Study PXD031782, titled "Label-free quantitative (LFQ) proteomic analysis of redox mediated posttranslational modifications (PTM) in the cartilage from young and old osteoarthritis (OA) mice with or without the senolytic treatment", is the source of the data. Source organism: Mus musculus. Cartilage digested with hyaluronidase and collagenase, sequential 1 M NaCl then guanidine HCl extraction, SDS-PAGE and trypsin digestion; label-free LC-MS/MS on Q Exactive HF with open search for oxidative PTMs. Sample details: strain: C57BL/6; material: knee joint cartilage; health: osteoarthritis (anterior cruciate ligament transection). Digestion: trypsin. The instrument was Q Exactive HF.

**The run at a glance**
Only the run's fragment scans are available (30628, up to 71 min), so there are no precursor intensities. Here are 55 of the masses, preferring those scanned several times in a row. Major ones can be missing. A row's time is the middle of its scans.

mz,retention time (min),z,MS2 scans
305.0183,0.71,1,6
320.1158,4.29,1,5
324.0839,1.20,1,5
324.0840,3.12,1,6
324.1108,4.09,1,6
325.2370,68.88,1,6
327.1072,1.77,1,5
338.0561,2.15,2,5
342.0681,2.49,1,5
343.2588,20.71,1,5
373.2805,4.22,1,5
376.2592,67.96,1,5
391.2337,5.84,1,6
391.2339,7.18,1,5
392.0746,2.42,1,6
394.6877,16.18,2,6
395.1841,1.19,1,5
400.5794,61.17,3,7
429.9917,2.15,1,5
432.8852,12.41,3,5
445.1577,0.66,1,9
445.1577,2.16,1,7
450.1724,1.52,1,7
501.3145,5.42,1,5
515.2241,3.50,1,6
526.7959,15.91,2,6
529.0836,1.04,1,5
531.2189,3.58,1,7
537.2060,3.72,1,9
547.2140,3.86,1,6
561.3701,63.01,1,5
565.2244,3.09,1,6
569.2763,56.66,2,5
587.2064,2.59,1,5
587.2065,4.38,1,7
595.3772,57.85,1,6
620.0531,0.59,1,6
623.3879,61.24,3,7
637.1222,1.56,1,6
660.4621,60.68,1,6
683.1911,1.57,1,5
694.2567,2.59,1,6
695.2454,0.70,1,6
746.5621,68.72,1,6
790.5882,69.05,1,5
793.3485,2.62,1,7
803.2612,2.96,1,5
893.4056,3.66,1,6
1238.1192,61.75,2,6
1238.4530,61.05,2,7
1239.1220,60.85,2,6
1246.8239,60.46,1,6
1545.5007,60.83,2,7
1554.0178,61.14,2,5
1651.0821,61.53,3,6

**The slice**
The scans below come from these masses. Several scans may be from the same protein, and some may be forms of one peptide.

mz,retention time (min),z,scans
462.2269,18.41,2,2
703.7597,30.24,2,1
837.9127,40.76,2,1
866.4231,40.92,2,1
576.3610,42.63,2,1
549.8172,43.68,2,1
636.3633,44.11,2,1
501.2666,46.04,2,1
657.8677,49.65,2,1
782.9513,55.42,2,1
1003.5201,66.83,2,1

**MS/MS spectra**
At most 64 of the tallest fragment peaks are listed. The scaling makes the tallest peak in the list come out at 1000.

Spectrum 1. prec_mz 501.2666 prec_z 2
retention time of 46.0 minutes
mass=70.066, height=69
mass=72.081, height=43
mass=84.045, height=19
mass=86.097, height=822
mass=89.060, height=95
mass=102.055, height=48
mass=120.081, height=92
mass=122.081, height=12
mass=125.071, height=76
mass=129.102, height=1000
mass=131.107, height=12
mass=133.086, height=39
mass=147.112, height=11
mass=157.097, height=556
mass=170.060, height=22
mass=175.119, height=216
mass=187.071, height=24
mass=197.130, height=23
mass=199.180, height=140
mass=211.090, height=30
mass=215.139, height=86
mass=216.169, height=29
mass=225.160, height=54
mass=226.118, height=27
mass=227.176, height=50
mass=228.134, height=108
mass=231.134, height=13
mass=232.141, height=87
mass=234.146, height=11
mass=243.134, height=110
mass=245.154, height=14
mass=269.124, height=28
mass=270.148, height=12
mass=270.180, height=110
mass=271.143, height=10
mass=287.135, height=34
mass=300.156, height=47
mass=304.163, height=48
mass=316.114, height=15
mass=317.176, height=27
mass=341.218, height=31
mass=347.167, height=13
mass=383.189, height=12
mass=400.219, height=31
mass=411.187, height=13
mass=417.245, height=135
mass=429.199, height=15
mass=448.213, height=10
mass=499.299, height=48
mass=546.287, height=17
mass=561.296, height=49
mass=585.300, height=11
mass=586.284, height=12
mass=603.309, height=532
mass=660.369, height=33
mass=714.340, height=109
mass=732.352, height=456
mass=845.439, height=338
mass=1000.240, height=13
Labelled peaks:
  175.119 y1 +R
  304.163 y2 +E
  417.245 y3 +I
  546.287 y4 +E
  603.309 y5 +G
  732.352 y6 +E
  845.439 y7 +L
  157.097 b1 +[+43.0058]-L
  270.180 b2 +L
  287.135 y2-NH3
  400.219 y3-NH3
  586.284 y5-NH3
  714.340 y6-H2O
  129.102 a1
  187.071 EG internal
  215.139 LE-CO internal
  243.134 LE internal
  300.156 LEG internal
  316.114 EGE internal
  429.199 LEGE internal
  84.045 imm(E-H2O)
  86.097 imm(L/I)
  102.055 imm(E)
Peptide candidates: {"[+43.0058]-LLEGEIER": 0.50, "[+43.0058]-LLEGEEIR": 0.25}

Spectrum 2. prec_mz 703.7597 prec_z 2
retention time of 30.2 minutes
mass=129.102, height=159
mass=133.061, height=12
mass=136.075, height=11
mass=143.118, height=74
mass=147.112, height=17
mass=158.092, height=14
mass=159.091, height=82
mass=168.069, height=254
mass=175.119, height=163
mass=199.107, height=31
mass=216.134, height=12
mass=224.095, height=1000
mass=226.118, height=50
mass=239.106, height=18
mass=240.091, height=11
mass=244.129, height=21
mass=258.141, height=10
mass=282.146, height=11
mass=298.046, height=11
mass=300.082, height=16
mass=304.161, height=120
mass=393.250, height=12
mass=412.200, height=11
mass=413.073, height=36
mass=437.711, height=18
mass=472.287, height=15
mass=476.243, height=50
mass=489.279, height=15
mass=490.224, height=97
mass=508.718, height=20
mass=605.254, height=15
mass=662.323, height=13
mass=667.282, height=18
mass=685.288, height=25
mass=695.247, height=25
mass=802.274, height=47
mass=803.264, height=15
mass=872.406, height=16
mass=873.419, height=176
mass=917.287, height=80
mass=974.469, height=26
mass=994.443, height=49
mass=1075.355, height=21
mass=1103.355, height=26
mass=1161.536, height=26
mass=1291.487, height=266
Labelled peaks:
  175.119 y1 +R
  304.161 y2 +E
  490.224 y4 +GE
  605.254 y5 +D
  994.443 y8 +FLE
  1291.487 y10 +C[+57.0215]D[+21.9819]
  413.073 b3 +DC[+57.0215]D[+21.9819]
  802.274 b6 +FLE
  917.287 b7 +D
  1103.355 b9 +GE
  158.092 y1-NH3
  695.247 parent-NH3^2+
Peptide candidates: {"DC[+57.0215]DFLEDGEER and a sodium ion in place of a proton (+21.982 Da), position not fixed by the fragments": 0.90}
From: Neutrophilic granule protein (Ngp, O08692)

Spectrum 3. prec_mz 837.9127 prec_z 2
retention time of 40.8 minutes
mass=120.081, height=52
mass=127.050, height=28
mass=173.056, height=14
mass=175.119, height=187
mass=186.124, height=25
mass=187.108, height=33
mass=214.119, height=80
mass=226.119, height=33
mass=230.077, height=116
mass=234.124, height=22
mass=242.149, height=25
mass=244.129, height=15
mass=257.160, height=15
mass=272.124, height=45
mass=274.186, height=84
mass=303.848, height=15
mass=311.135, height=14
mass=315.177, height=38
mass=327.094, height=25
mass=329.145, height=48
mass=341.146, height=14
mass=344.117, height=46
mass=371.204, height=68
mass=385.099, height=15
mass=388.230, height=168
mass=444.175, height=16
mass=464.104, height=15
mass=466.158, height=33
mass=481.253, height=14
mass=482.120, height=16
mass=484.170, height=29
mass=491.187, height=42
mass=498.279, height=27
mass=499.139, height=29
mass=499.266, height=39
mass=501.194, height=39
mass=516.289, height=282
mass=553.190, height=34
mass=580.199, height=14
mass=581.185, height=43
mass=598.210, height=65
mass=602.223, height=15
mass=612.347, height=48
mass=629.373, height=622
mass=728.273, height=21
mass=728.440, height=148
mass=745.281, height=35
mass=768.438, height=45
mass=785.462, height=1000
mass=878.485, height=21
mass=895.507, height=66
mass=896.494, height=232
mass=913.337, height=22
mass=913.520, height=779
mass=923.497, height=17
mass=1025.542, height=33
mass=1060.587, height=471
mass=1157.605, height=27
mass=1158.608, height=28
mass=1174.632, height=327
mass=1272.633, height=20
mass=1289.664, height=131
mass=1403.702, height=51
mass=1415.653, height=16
Labelled peaks:
  175.119 y1 +R
  274.186 y2 +V
  388.230 y3 +N
  516.289 y4 +Q
  629.373 y5 +L
  728.440 y6 +V
  785.462 y7 +G
  913.520 y8 +Q
  1060.587 y9 +F
  1174.632 y10 +N
  1289.664 y11 +D
  1403.702 y12 +N
  173.056 b2 +GD
  272.124 b3 +V
  501.194 b5 +ND
  257.160 y2-NH3
  371.204 y3-NH3
  498.279 y4-H2O
  499.266 y4-NH3
  612.347 y5-NH3
  768.438 y7-NH3
  896.494 y8-NH3
  1157.605 y10-NH3
  1272.633 y11-NH3
  484.170 b5-NH3
  598.210 b6-NH3
  745.281 b7-NH3
  244.129 a3
  186.124 VN-CO internal
  214.119 VN internal
  230.077 ND internal
  242.149 LQ internal
  329.145 DVN internal
  344.117 NDN internal
  444.175 DVND internal
  491.187 NDNF internal
  120.081 imm(F)
  1158.608 y10-NH3 isotope
Peptide candidates: {"GDVNDNFQGVLQNVR": 0.99}
From: Thrombospondin-1 (Thbs1, P35441)

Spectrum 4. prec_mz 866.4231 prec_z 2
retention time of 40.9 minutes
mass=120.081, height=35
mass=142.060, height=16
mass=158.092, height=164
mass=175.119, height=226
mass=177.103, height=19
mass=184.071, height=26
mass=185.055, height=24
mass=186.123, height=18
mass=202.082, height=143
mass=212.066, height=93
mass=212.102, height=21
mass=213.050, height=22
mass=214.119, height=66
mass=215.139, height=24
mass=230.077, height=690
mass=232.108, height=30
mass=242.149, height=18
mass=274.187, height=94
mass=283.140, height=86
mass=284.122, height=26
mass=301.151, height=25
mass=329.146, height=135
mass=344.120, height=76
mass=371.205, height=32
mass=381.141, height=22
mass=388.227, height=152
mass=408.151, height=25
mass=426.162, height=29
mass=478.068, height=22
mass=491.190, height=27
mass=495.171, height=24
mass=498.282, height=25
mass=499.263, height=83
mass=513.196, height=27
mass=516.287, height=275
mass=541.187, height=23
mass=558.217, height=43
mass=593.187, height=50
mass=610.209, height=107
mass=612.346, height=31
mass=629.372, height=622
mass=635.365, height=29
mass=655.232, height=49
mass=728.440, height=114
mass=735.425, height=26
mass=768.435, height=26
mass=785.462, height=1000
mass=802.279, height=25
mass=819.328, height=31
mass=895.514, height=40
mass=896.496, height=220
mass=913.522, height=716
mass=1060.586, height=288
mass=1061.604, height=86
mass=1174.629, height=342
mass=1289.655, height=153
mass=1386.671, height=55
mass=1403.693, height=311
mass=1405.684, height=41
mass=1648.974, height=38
Against scan 3, this peptide measures about 57.02 Da heavier. The peaks in common include scan 3's y5, y6, y7, y8, y9, y10, y11 and y12. Moved by the same mass: scan 3's b2 to 230.077, b3 to 329.146, b5 to 558.217.
Labelled peaks:
  175.119 y1 +R
  274.187 y2 +V
  388.227 y3 +N
  516.287 y4 +Q
  629.372 y5 +L
  728.440 y6 +V
  785.462 y7 +G
  913.522 y8 +Q
  1060.586 y9 +F
  1174.629 y10 +N
  1289.655 y11 +D
  1403.693 y12 +N
  230.077 b2 +[+57.0215]-GD
  329.146 b3 +V
  558.217 b5 +ND
  819.328 b7 +NF
  158.092 y1-NH3
  371.205 y3-NH3
  499.263 y4-NH3
  612.346 y5-NH3
  768.435 y7-NH3
  896.496 y8-NH3
  1386.671 y12-NH3
  212.066 b2-H2O
  426.162 b4-NH3
  541.187 b5-NH3
  655.232 b6-NH3
  202.082 a2
  301.151 a3
  186.123 VN-CO internal
  214.119 VN internal
  242.149 LQ internal
  344.120 NDN internal
  491.190 NDNF internal
  120.081 imm(F)
Peptide candidates: {"[+57.0215]-GDVNDNFQGVLQNVR": 0.60, "GD[+57.0215]VNDNFQGVLQNVR": 0.05}
From: Thrombospondin-1 (Thbs1, P35441), if the peptide is right

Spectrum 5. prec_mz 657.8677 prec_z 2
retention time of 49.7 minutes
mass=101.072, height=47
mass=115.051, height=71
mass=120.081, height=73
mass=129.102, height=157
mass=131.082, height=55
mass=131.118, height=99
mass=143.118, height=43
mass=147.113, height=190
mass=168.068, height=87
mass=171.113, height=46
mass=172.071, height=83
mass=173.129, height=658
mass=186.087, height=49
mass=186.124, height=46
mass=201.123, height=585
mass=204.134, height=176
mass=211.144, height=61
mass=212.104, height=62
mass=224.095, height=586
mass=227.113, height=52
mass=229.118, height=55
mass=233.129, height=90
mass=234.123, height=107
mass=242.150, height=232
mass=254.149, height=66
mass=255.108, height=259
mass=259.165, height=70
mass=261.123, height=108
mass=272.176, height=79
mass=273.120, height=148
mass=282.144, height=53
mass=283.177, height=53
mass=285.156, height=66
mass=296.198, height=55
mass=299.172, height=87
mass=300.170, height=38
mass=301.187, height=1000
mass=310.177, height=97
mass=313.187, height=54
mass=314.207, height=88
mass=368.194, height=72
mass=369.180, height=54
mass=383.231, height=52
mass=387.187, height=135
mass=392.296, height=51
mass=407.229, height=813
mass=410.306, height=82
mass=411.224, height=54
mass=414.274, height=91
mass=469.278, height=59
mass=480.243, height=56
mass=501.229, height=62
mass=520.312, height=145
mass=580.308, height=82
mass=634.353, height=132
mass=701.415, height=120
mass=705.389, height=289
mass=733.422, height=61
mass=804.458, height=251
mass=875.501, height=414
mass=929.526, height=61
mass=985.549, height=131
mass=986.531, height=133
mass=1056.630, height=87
Labelled peaks:
  147.113 y1 +K
  204.134 y2 +G
  301.187 y3 +P
  414.274 y4 +L
  701.415 y7 +SLS
  929.526 y9 +DL
  115.051 b1 +[+43.0058]-A
  172.071 b2 +G
  273.120 b3 +T
  501.229 b5 +LD
  129.102 y1-H2O
  186.124 y2-H2O
  283.177 y3-H2O
  255.108 b3-H2O
  368.194 b4-H2O
  296.198 LSL-H2O internal
  314.207 LSL internal
  387.187 GTLD internal
Peptide candidates: {"[+43.0058]-AGTLDLSLSLPGK": 0.85}
From: Thrombospondin-1 (Thbs1, P35441)

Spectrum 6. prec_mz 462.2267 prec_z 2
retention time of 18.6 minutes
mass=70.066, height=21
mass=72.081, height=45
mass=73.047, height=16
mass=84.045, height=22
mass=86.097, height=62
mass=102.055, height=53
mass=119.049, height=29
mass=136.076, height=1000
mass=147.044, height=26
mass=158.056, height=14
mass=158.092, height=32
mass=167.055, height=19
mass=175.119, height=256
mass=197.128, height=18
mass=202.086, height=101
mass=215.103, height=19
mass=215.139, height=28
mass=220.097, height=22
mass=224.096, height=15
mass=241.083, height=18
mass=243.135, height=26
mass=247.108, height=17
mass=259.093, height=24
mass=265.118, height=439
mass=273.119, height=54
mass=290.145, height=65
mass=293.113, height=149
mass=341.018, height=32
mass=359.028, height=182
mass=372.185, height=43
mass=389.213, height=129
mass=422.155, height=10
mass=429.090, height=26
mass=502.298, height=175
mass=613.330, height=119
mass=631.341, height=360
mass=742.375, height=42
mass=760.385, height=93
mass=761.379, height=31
Labelled peaks:
  175.119 y1 +R
  290.145 y2 +D
  389.213 y3 +V
  502.298 y4 +I
  631.341 y5 +E
  760.385 y6 +E
  293.113 b2 +YE
  422.155 b3 +E
  158.092 y1-NH3
  273.119 y2-NH3
  372.185 y3-NH3
  613.330 y5-H2O
  742.375 y6-H2O
  265.118 a2
  215.103 VD internal
  215.139 EI-CO internal
  241.083 EE-H2O internal
  243.135 EI internal
  259.093 EE internal
  72.081 imm(V)
  84.045 imm(E-H2O)
  86.097 imm(L/I)
  102.055 imm(E)
  136.076 imm(Y)
Peptide candidates: {"YEEIVDR": 0.98}
From: Neutrophilic granule protein (Ngp, O08692) (or a close relative)

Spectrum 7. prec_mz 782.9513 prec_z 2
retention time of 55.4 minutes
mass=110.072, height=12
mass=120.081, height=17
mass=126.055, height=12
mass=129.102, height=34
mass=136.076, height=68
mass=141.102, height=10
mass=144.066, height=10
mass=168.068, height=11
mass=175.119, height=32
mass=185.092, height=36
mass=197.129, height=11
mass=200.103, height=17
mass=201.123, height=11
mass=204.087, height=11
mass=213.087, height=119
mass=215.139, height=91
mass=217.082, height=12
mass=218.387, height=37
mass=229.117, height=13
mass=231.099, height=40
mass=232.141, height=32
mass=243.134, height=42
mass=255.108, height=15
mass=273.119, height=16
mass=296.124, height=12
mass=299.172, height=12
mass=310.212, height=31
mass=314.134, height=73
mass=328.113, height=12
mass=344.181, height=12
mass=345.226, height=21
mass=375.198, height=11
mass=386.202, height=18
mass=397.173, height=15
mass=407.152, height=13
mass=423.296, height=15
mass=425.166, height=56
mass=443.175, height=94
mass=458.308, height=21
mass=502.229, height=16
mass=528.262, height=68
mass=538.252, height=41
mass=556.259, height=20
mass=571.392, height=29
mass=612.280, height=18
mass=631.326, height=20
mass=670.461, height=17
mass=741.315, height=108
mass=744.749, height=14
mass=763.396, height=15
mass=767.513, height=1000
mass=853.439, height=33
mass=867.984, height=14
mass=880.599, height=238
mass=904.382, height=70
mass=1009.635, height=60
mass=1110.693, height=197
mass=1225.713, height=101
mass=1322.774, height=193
Labelled peaks:
  175.119 y1 +R
  232.141 y2 +G
  345.226 y3 +L
  458.308 y4 +L
  571.392 y5 +L
  670.461 y6 +V
  767.513 y7 +P
  880.599 y8 +L
  1009.635 y9 +E
  1110.693 y10 +T
  1225.713 y11 +D
  1322.774 y12 +P
  243.134 b2 +IE
  556.259 b5 +PDT
  538.252 b5-H2O
  215.139 a2
  528.262 a5
  185.092 PD-CO internal
  197.129 PV internal
  213.087 PD internal
  217.082 DT internal
  231.099 TE internal
  296.124 PDT-H2O internal
  310.212 LPV internal
  314.134 PDT internal
  344.181 TEL internal
  423.296 LPVL internal
  443.175 EPDT internal
Peptide candidates: {"IEPDTELPVLLLGR": 0.99}
From: Serine protease HTRA4 (Htra4, A2RT60)

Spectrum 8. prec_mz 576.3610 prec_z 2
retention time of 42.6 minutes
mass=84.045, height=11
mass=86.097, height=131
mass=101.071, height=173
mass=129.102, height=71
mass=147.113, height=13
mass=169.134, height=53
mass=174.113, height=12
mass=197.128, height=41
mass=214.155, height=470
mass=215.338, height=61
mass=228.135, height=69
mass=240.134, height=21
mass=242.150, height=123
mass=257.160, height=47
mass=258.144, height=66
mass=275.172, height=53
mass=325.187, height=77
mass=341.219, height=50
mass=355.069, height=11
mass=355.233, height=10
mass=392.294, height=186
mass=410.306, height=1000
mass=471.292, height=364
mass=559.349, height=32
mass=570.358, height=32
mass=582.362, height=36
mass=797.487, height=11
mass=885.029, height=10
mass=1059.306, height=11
Labelled peaks:
  147.113 y1 +K
  275.172 y2 +Q
  471.292 y4 +PV
  570.358 y5 +V
  797.487 y7 +NL
  242.150 b2 +[+57.0215]-AL
  355.233 b3 +L
  582.362 b5 +NL
  129.102 y1-H2O
  257.160 y2-H2O
  258.144 y2-NH3
  101.071 a1
  214.155 a2
  169.134 VP-CO internal
  197.128 VP internal
  228.135 LN internal
  325.187 PVQ internal
  341.219 LLN internal
  84.045 imm(Q-NH3)
  86.097 imm(L/I)
Peptide candidates: {"[+57.0215]-ALLNLVPVQK": 0.75}
From: Band 3 anion transport protein (Slc4a1, P04919), if the peptide is right

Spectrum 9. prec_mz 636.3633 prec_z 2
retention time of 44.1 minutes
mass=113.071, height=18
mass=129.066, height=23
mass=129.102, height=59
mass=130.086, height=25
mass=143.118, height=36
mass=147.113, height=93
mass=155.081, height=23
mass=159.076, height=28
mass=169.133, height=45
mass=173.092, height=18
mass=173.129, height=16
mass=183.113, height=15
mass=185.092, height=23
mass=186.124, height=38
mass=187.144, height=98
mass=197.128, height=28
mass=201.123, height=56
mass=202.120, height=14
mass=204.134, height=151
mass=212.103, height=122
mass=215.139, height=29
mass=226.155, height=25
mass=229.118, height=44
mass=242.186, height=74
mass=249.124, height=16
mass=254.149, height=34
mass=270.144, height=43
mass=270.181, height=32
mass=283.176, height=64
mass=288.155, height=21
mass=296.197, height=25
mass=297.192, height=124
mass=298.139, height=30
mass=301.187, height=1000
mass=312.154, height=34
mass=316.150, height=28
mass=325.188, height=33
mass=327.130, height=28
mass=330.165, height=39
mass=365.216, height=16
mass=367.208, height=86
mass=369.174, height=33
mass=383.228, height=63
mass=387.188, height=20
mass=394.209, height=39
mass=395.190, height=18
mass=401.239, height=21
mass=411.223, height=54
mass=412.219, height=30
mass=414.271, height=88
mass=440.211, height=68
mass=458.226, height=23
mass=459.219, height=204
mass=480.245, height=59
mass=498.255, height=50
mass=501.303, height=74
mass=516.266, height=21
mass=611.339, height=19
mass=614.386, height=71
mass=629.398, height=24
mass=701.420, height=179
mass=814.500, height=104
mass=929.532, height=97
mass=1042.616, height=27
Against scan 5, this peptide measures about 43.01 Da lighter. Recurring here: scan 5's y1, y2, y3, y4, y7 and y9. Shifted by that mass: that scan's b2 to 129.066, b5 to 458.226.
Labelled peaks:
  147.113 y1 +K
  204.134 y2 +G
  301.187 y3 +P
  414.271 y4 +L
  501.303 y5 +S
  614.386 y6 +L
  701.420 y7 +S
  814.500 y8 +L
  929.532 y9 +D
  1042.616 y10 +L
  129.066 b2 +AG
  458.226 b5 +TLD
  129.102 y1-H2O
  130.086 y1-NH3
  186.124 y2-H2O
  283.176 y3-H2O
  212.103 b3-H2O
  325.188 b4-H2O
  440.211 b5-H2O
  202.120 a3
  155.081 PG internal
  159.076 GT internal
  173.129 LS-CO internal
  183.113 LS-H2O internal
  187.144 TL-CO internal
  197.128 TL-H2O internal
  201.123 LS internal
  215.139 TL internal
  229.118 LD internal
  270.144 SLS-H2O internal
  288.155 SLS internal
  298.139 DLS-H2O internal
  312.154 TLD-H2O internal
  316.150 DLS internal
  330.165 TLD internal
  387.188 GTLD internal
  401.239 LSLS internal
Peptide candidates: {"AGTLDLSLSLPGK": 0.99}
From: Thrombospondin-1 (Thbs1, P35441)

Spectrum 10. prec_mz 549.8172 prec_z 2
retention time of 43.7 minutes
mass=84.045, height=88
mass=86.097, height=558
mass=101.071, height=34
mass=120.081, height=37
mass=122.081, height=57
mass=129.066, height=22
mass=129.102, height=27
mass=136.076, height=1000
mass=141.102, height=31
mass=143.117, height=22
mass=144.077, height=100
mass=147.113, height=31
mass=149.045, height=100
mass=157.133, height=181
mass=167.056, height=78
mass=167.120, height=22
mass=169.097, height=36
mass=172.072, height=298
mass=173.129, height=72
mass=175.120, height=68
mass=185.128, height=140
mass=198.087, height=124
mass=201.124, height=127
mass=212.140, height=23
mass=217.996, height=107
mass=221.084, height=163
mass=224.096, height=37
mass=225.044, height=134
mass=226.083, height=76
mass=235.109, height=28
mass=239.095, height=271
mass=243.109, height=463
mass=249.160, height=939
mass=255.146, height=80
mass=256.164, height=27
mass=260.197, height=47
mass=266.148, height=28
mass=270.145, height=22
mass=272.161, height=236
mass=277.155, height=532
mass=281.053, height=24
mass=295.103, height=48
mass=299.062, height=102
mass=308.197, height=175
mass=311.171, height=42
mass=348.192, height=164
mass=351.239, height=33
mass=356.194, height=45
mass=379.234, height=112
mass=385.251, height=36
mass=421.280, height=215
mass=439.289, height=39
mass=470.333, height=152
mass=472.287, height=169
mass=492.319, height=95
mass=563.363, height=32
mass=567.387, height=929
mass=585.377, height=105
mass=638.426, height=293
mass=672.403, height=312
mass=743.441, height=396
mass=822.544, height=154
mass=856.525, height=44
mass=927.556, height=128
Labelled peaks:
  175.120 y1 +R
  385.251 y3 +LP
  472.287 y4 +S
  585.377 y5 +I
  672.403 y6 +S
  743.441 y7 +A
  856.525 y8 +L
  927.556 y9 +A
  172.072 b1 +[+43.0058]-Q
  243.109 b2 +A
  356.194 b3 +L
  255.146 y2-NH3
  226.083 b2-NH3
  144.077 a1
  256.164 ALA internal
  272.161 LAS internal
  84.045 imm(Q-NH3)
  86.097 imm(L/I)
  101.071 imm(Q)
Peptide candidates: {"[+43.0058]-QALASISLPR": 0.90}
From: Myeloperoxidase (Mpo, P11247)

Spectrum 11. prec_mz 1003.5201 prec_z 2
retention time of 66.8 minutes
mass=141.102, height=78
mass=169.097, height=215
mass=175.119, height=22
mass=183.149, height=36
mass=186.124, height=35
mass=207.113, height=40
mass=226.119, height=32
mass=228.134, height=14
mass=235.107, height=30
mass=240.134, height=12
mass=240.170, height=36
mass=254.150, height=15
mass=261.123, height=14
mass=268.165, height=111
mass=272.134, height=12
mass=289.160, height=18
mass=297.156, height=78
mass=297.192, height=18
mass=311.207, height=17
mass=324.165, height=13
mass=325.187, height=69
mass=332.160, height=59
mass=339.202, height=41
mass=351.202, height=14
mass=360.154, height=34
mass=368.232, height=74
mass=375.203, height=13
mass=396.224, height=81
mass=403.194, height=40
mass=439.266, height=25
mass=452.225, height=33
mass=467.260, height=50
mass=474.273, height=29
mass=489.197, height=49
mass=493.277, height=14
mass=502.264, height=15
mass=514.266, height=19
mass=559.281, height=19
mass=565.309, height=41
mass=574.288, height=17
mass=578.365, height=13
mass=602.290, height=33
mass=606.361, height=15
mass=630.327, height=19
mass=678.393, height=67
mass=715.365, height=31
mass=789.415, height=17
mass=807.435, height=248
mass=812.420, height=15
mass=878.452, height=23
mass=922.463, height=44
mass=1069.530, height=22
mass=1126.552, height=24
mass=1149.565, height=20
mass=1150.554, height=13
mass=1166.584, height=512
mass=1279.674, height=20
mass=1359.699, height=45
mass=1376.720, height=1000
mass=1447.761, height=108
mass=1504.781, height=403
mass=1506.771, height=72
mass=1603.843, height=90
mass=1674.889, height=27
Labelled peaks:
  175.119 y1 +R
  289.160 y2 +N
  452.225 y3 +Y
  565.309 y4 +L
  678.393 y5 +I
  807.435 y6 +E
  922.463 y7 +D
  1069.530 y8 +F
  1166.584 y9 +P
  1279.674 y10 +I
  1376.720 y11 +P
  1447.761 y12 +A
  1504.781 y13 +G
  1603.843 y14 +V
  1674.889 y15 +A
  235.107 b2 +AY
  332.160 b3 +P
  403.194 b4 +A
  502.264 b5 +V
  559.281 b6 +G
  630.327 b7 +A
  272.134 y2-NH3
  1149.565 y9-NH3
  1359.699 y11-NH3
  207.113 a2
  375.203 a4
  474.273 a5
  141.102 PA-CO internal
  169.097 PA internal
  226.119 GAP internal
  228.134 AVG internal
  261.123 YP internal
  268.165 PAV internal
  325.187 PAVG internal
  339.202 GAPI internal
  360.154 PFD internal
  396.224 PAVGA internal
  489.197 PFDE internal
  493.277 PAVGAP internal
  715.365 PFDEIL internal
Peptide candidates: {"AYPAVGAPIPFDEILYNR": 0.99}
From: Collagen alpha-1(X) chain (Col10a1, Q05306)

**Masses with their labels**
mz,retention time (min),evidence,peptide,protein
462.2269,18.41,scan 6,YEEIVDR,Ngp (or a close relative)
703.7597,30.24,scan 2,"DC[+57.0215]DFLEDGEER and a sodium ion in place of a proton (+21.982 Da), position not fixed by the fragments",Ngp
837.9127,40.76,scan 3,GDVNDNFQGVLQNVR,Thbs1
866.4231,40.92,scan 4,[+57.0215]-GDVNDNFQGVLQNVR (uncertain),"Thbs1, if the peptide is right"
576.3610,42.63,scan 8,[+57.0215]-ALLNLVPVQK (uncertain),"Slc4a1, if the peptide is right"
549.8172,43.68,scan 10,[+43.0058]-QALASISLPR,Mpo
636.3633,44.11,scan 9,AGTLDLSLSLPGK,Thbs1
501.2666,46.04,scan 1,[+43.0058]-LLEGEIER (only a guess),-
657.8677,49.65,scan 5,[+43.0058]-AGTLDLSLSLPGK,Thbs1
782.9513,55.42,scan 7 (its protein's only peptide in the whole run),IEPDTELPVLLLGR,Htra4 (rests on one peptide)
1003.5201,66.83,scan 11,AYPAVGAPIPFDEILYNR,Col10a1

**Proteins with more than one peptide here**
- Scans 2 and 6: 2 peptides of Neutrophilic granule protein (Ngp, O08692). These scans cover residues 27-33 and 86-96 of its 167 residues. 1 of the peptides could also come from a close relative.
- Scans 3, 5 and 9: 2 peptides of Thrombospondin-1 (Thbs1, P35441). These scans cover residues 125-137 and 202-216 of its 1170 residues. Scan 4 may belong here too.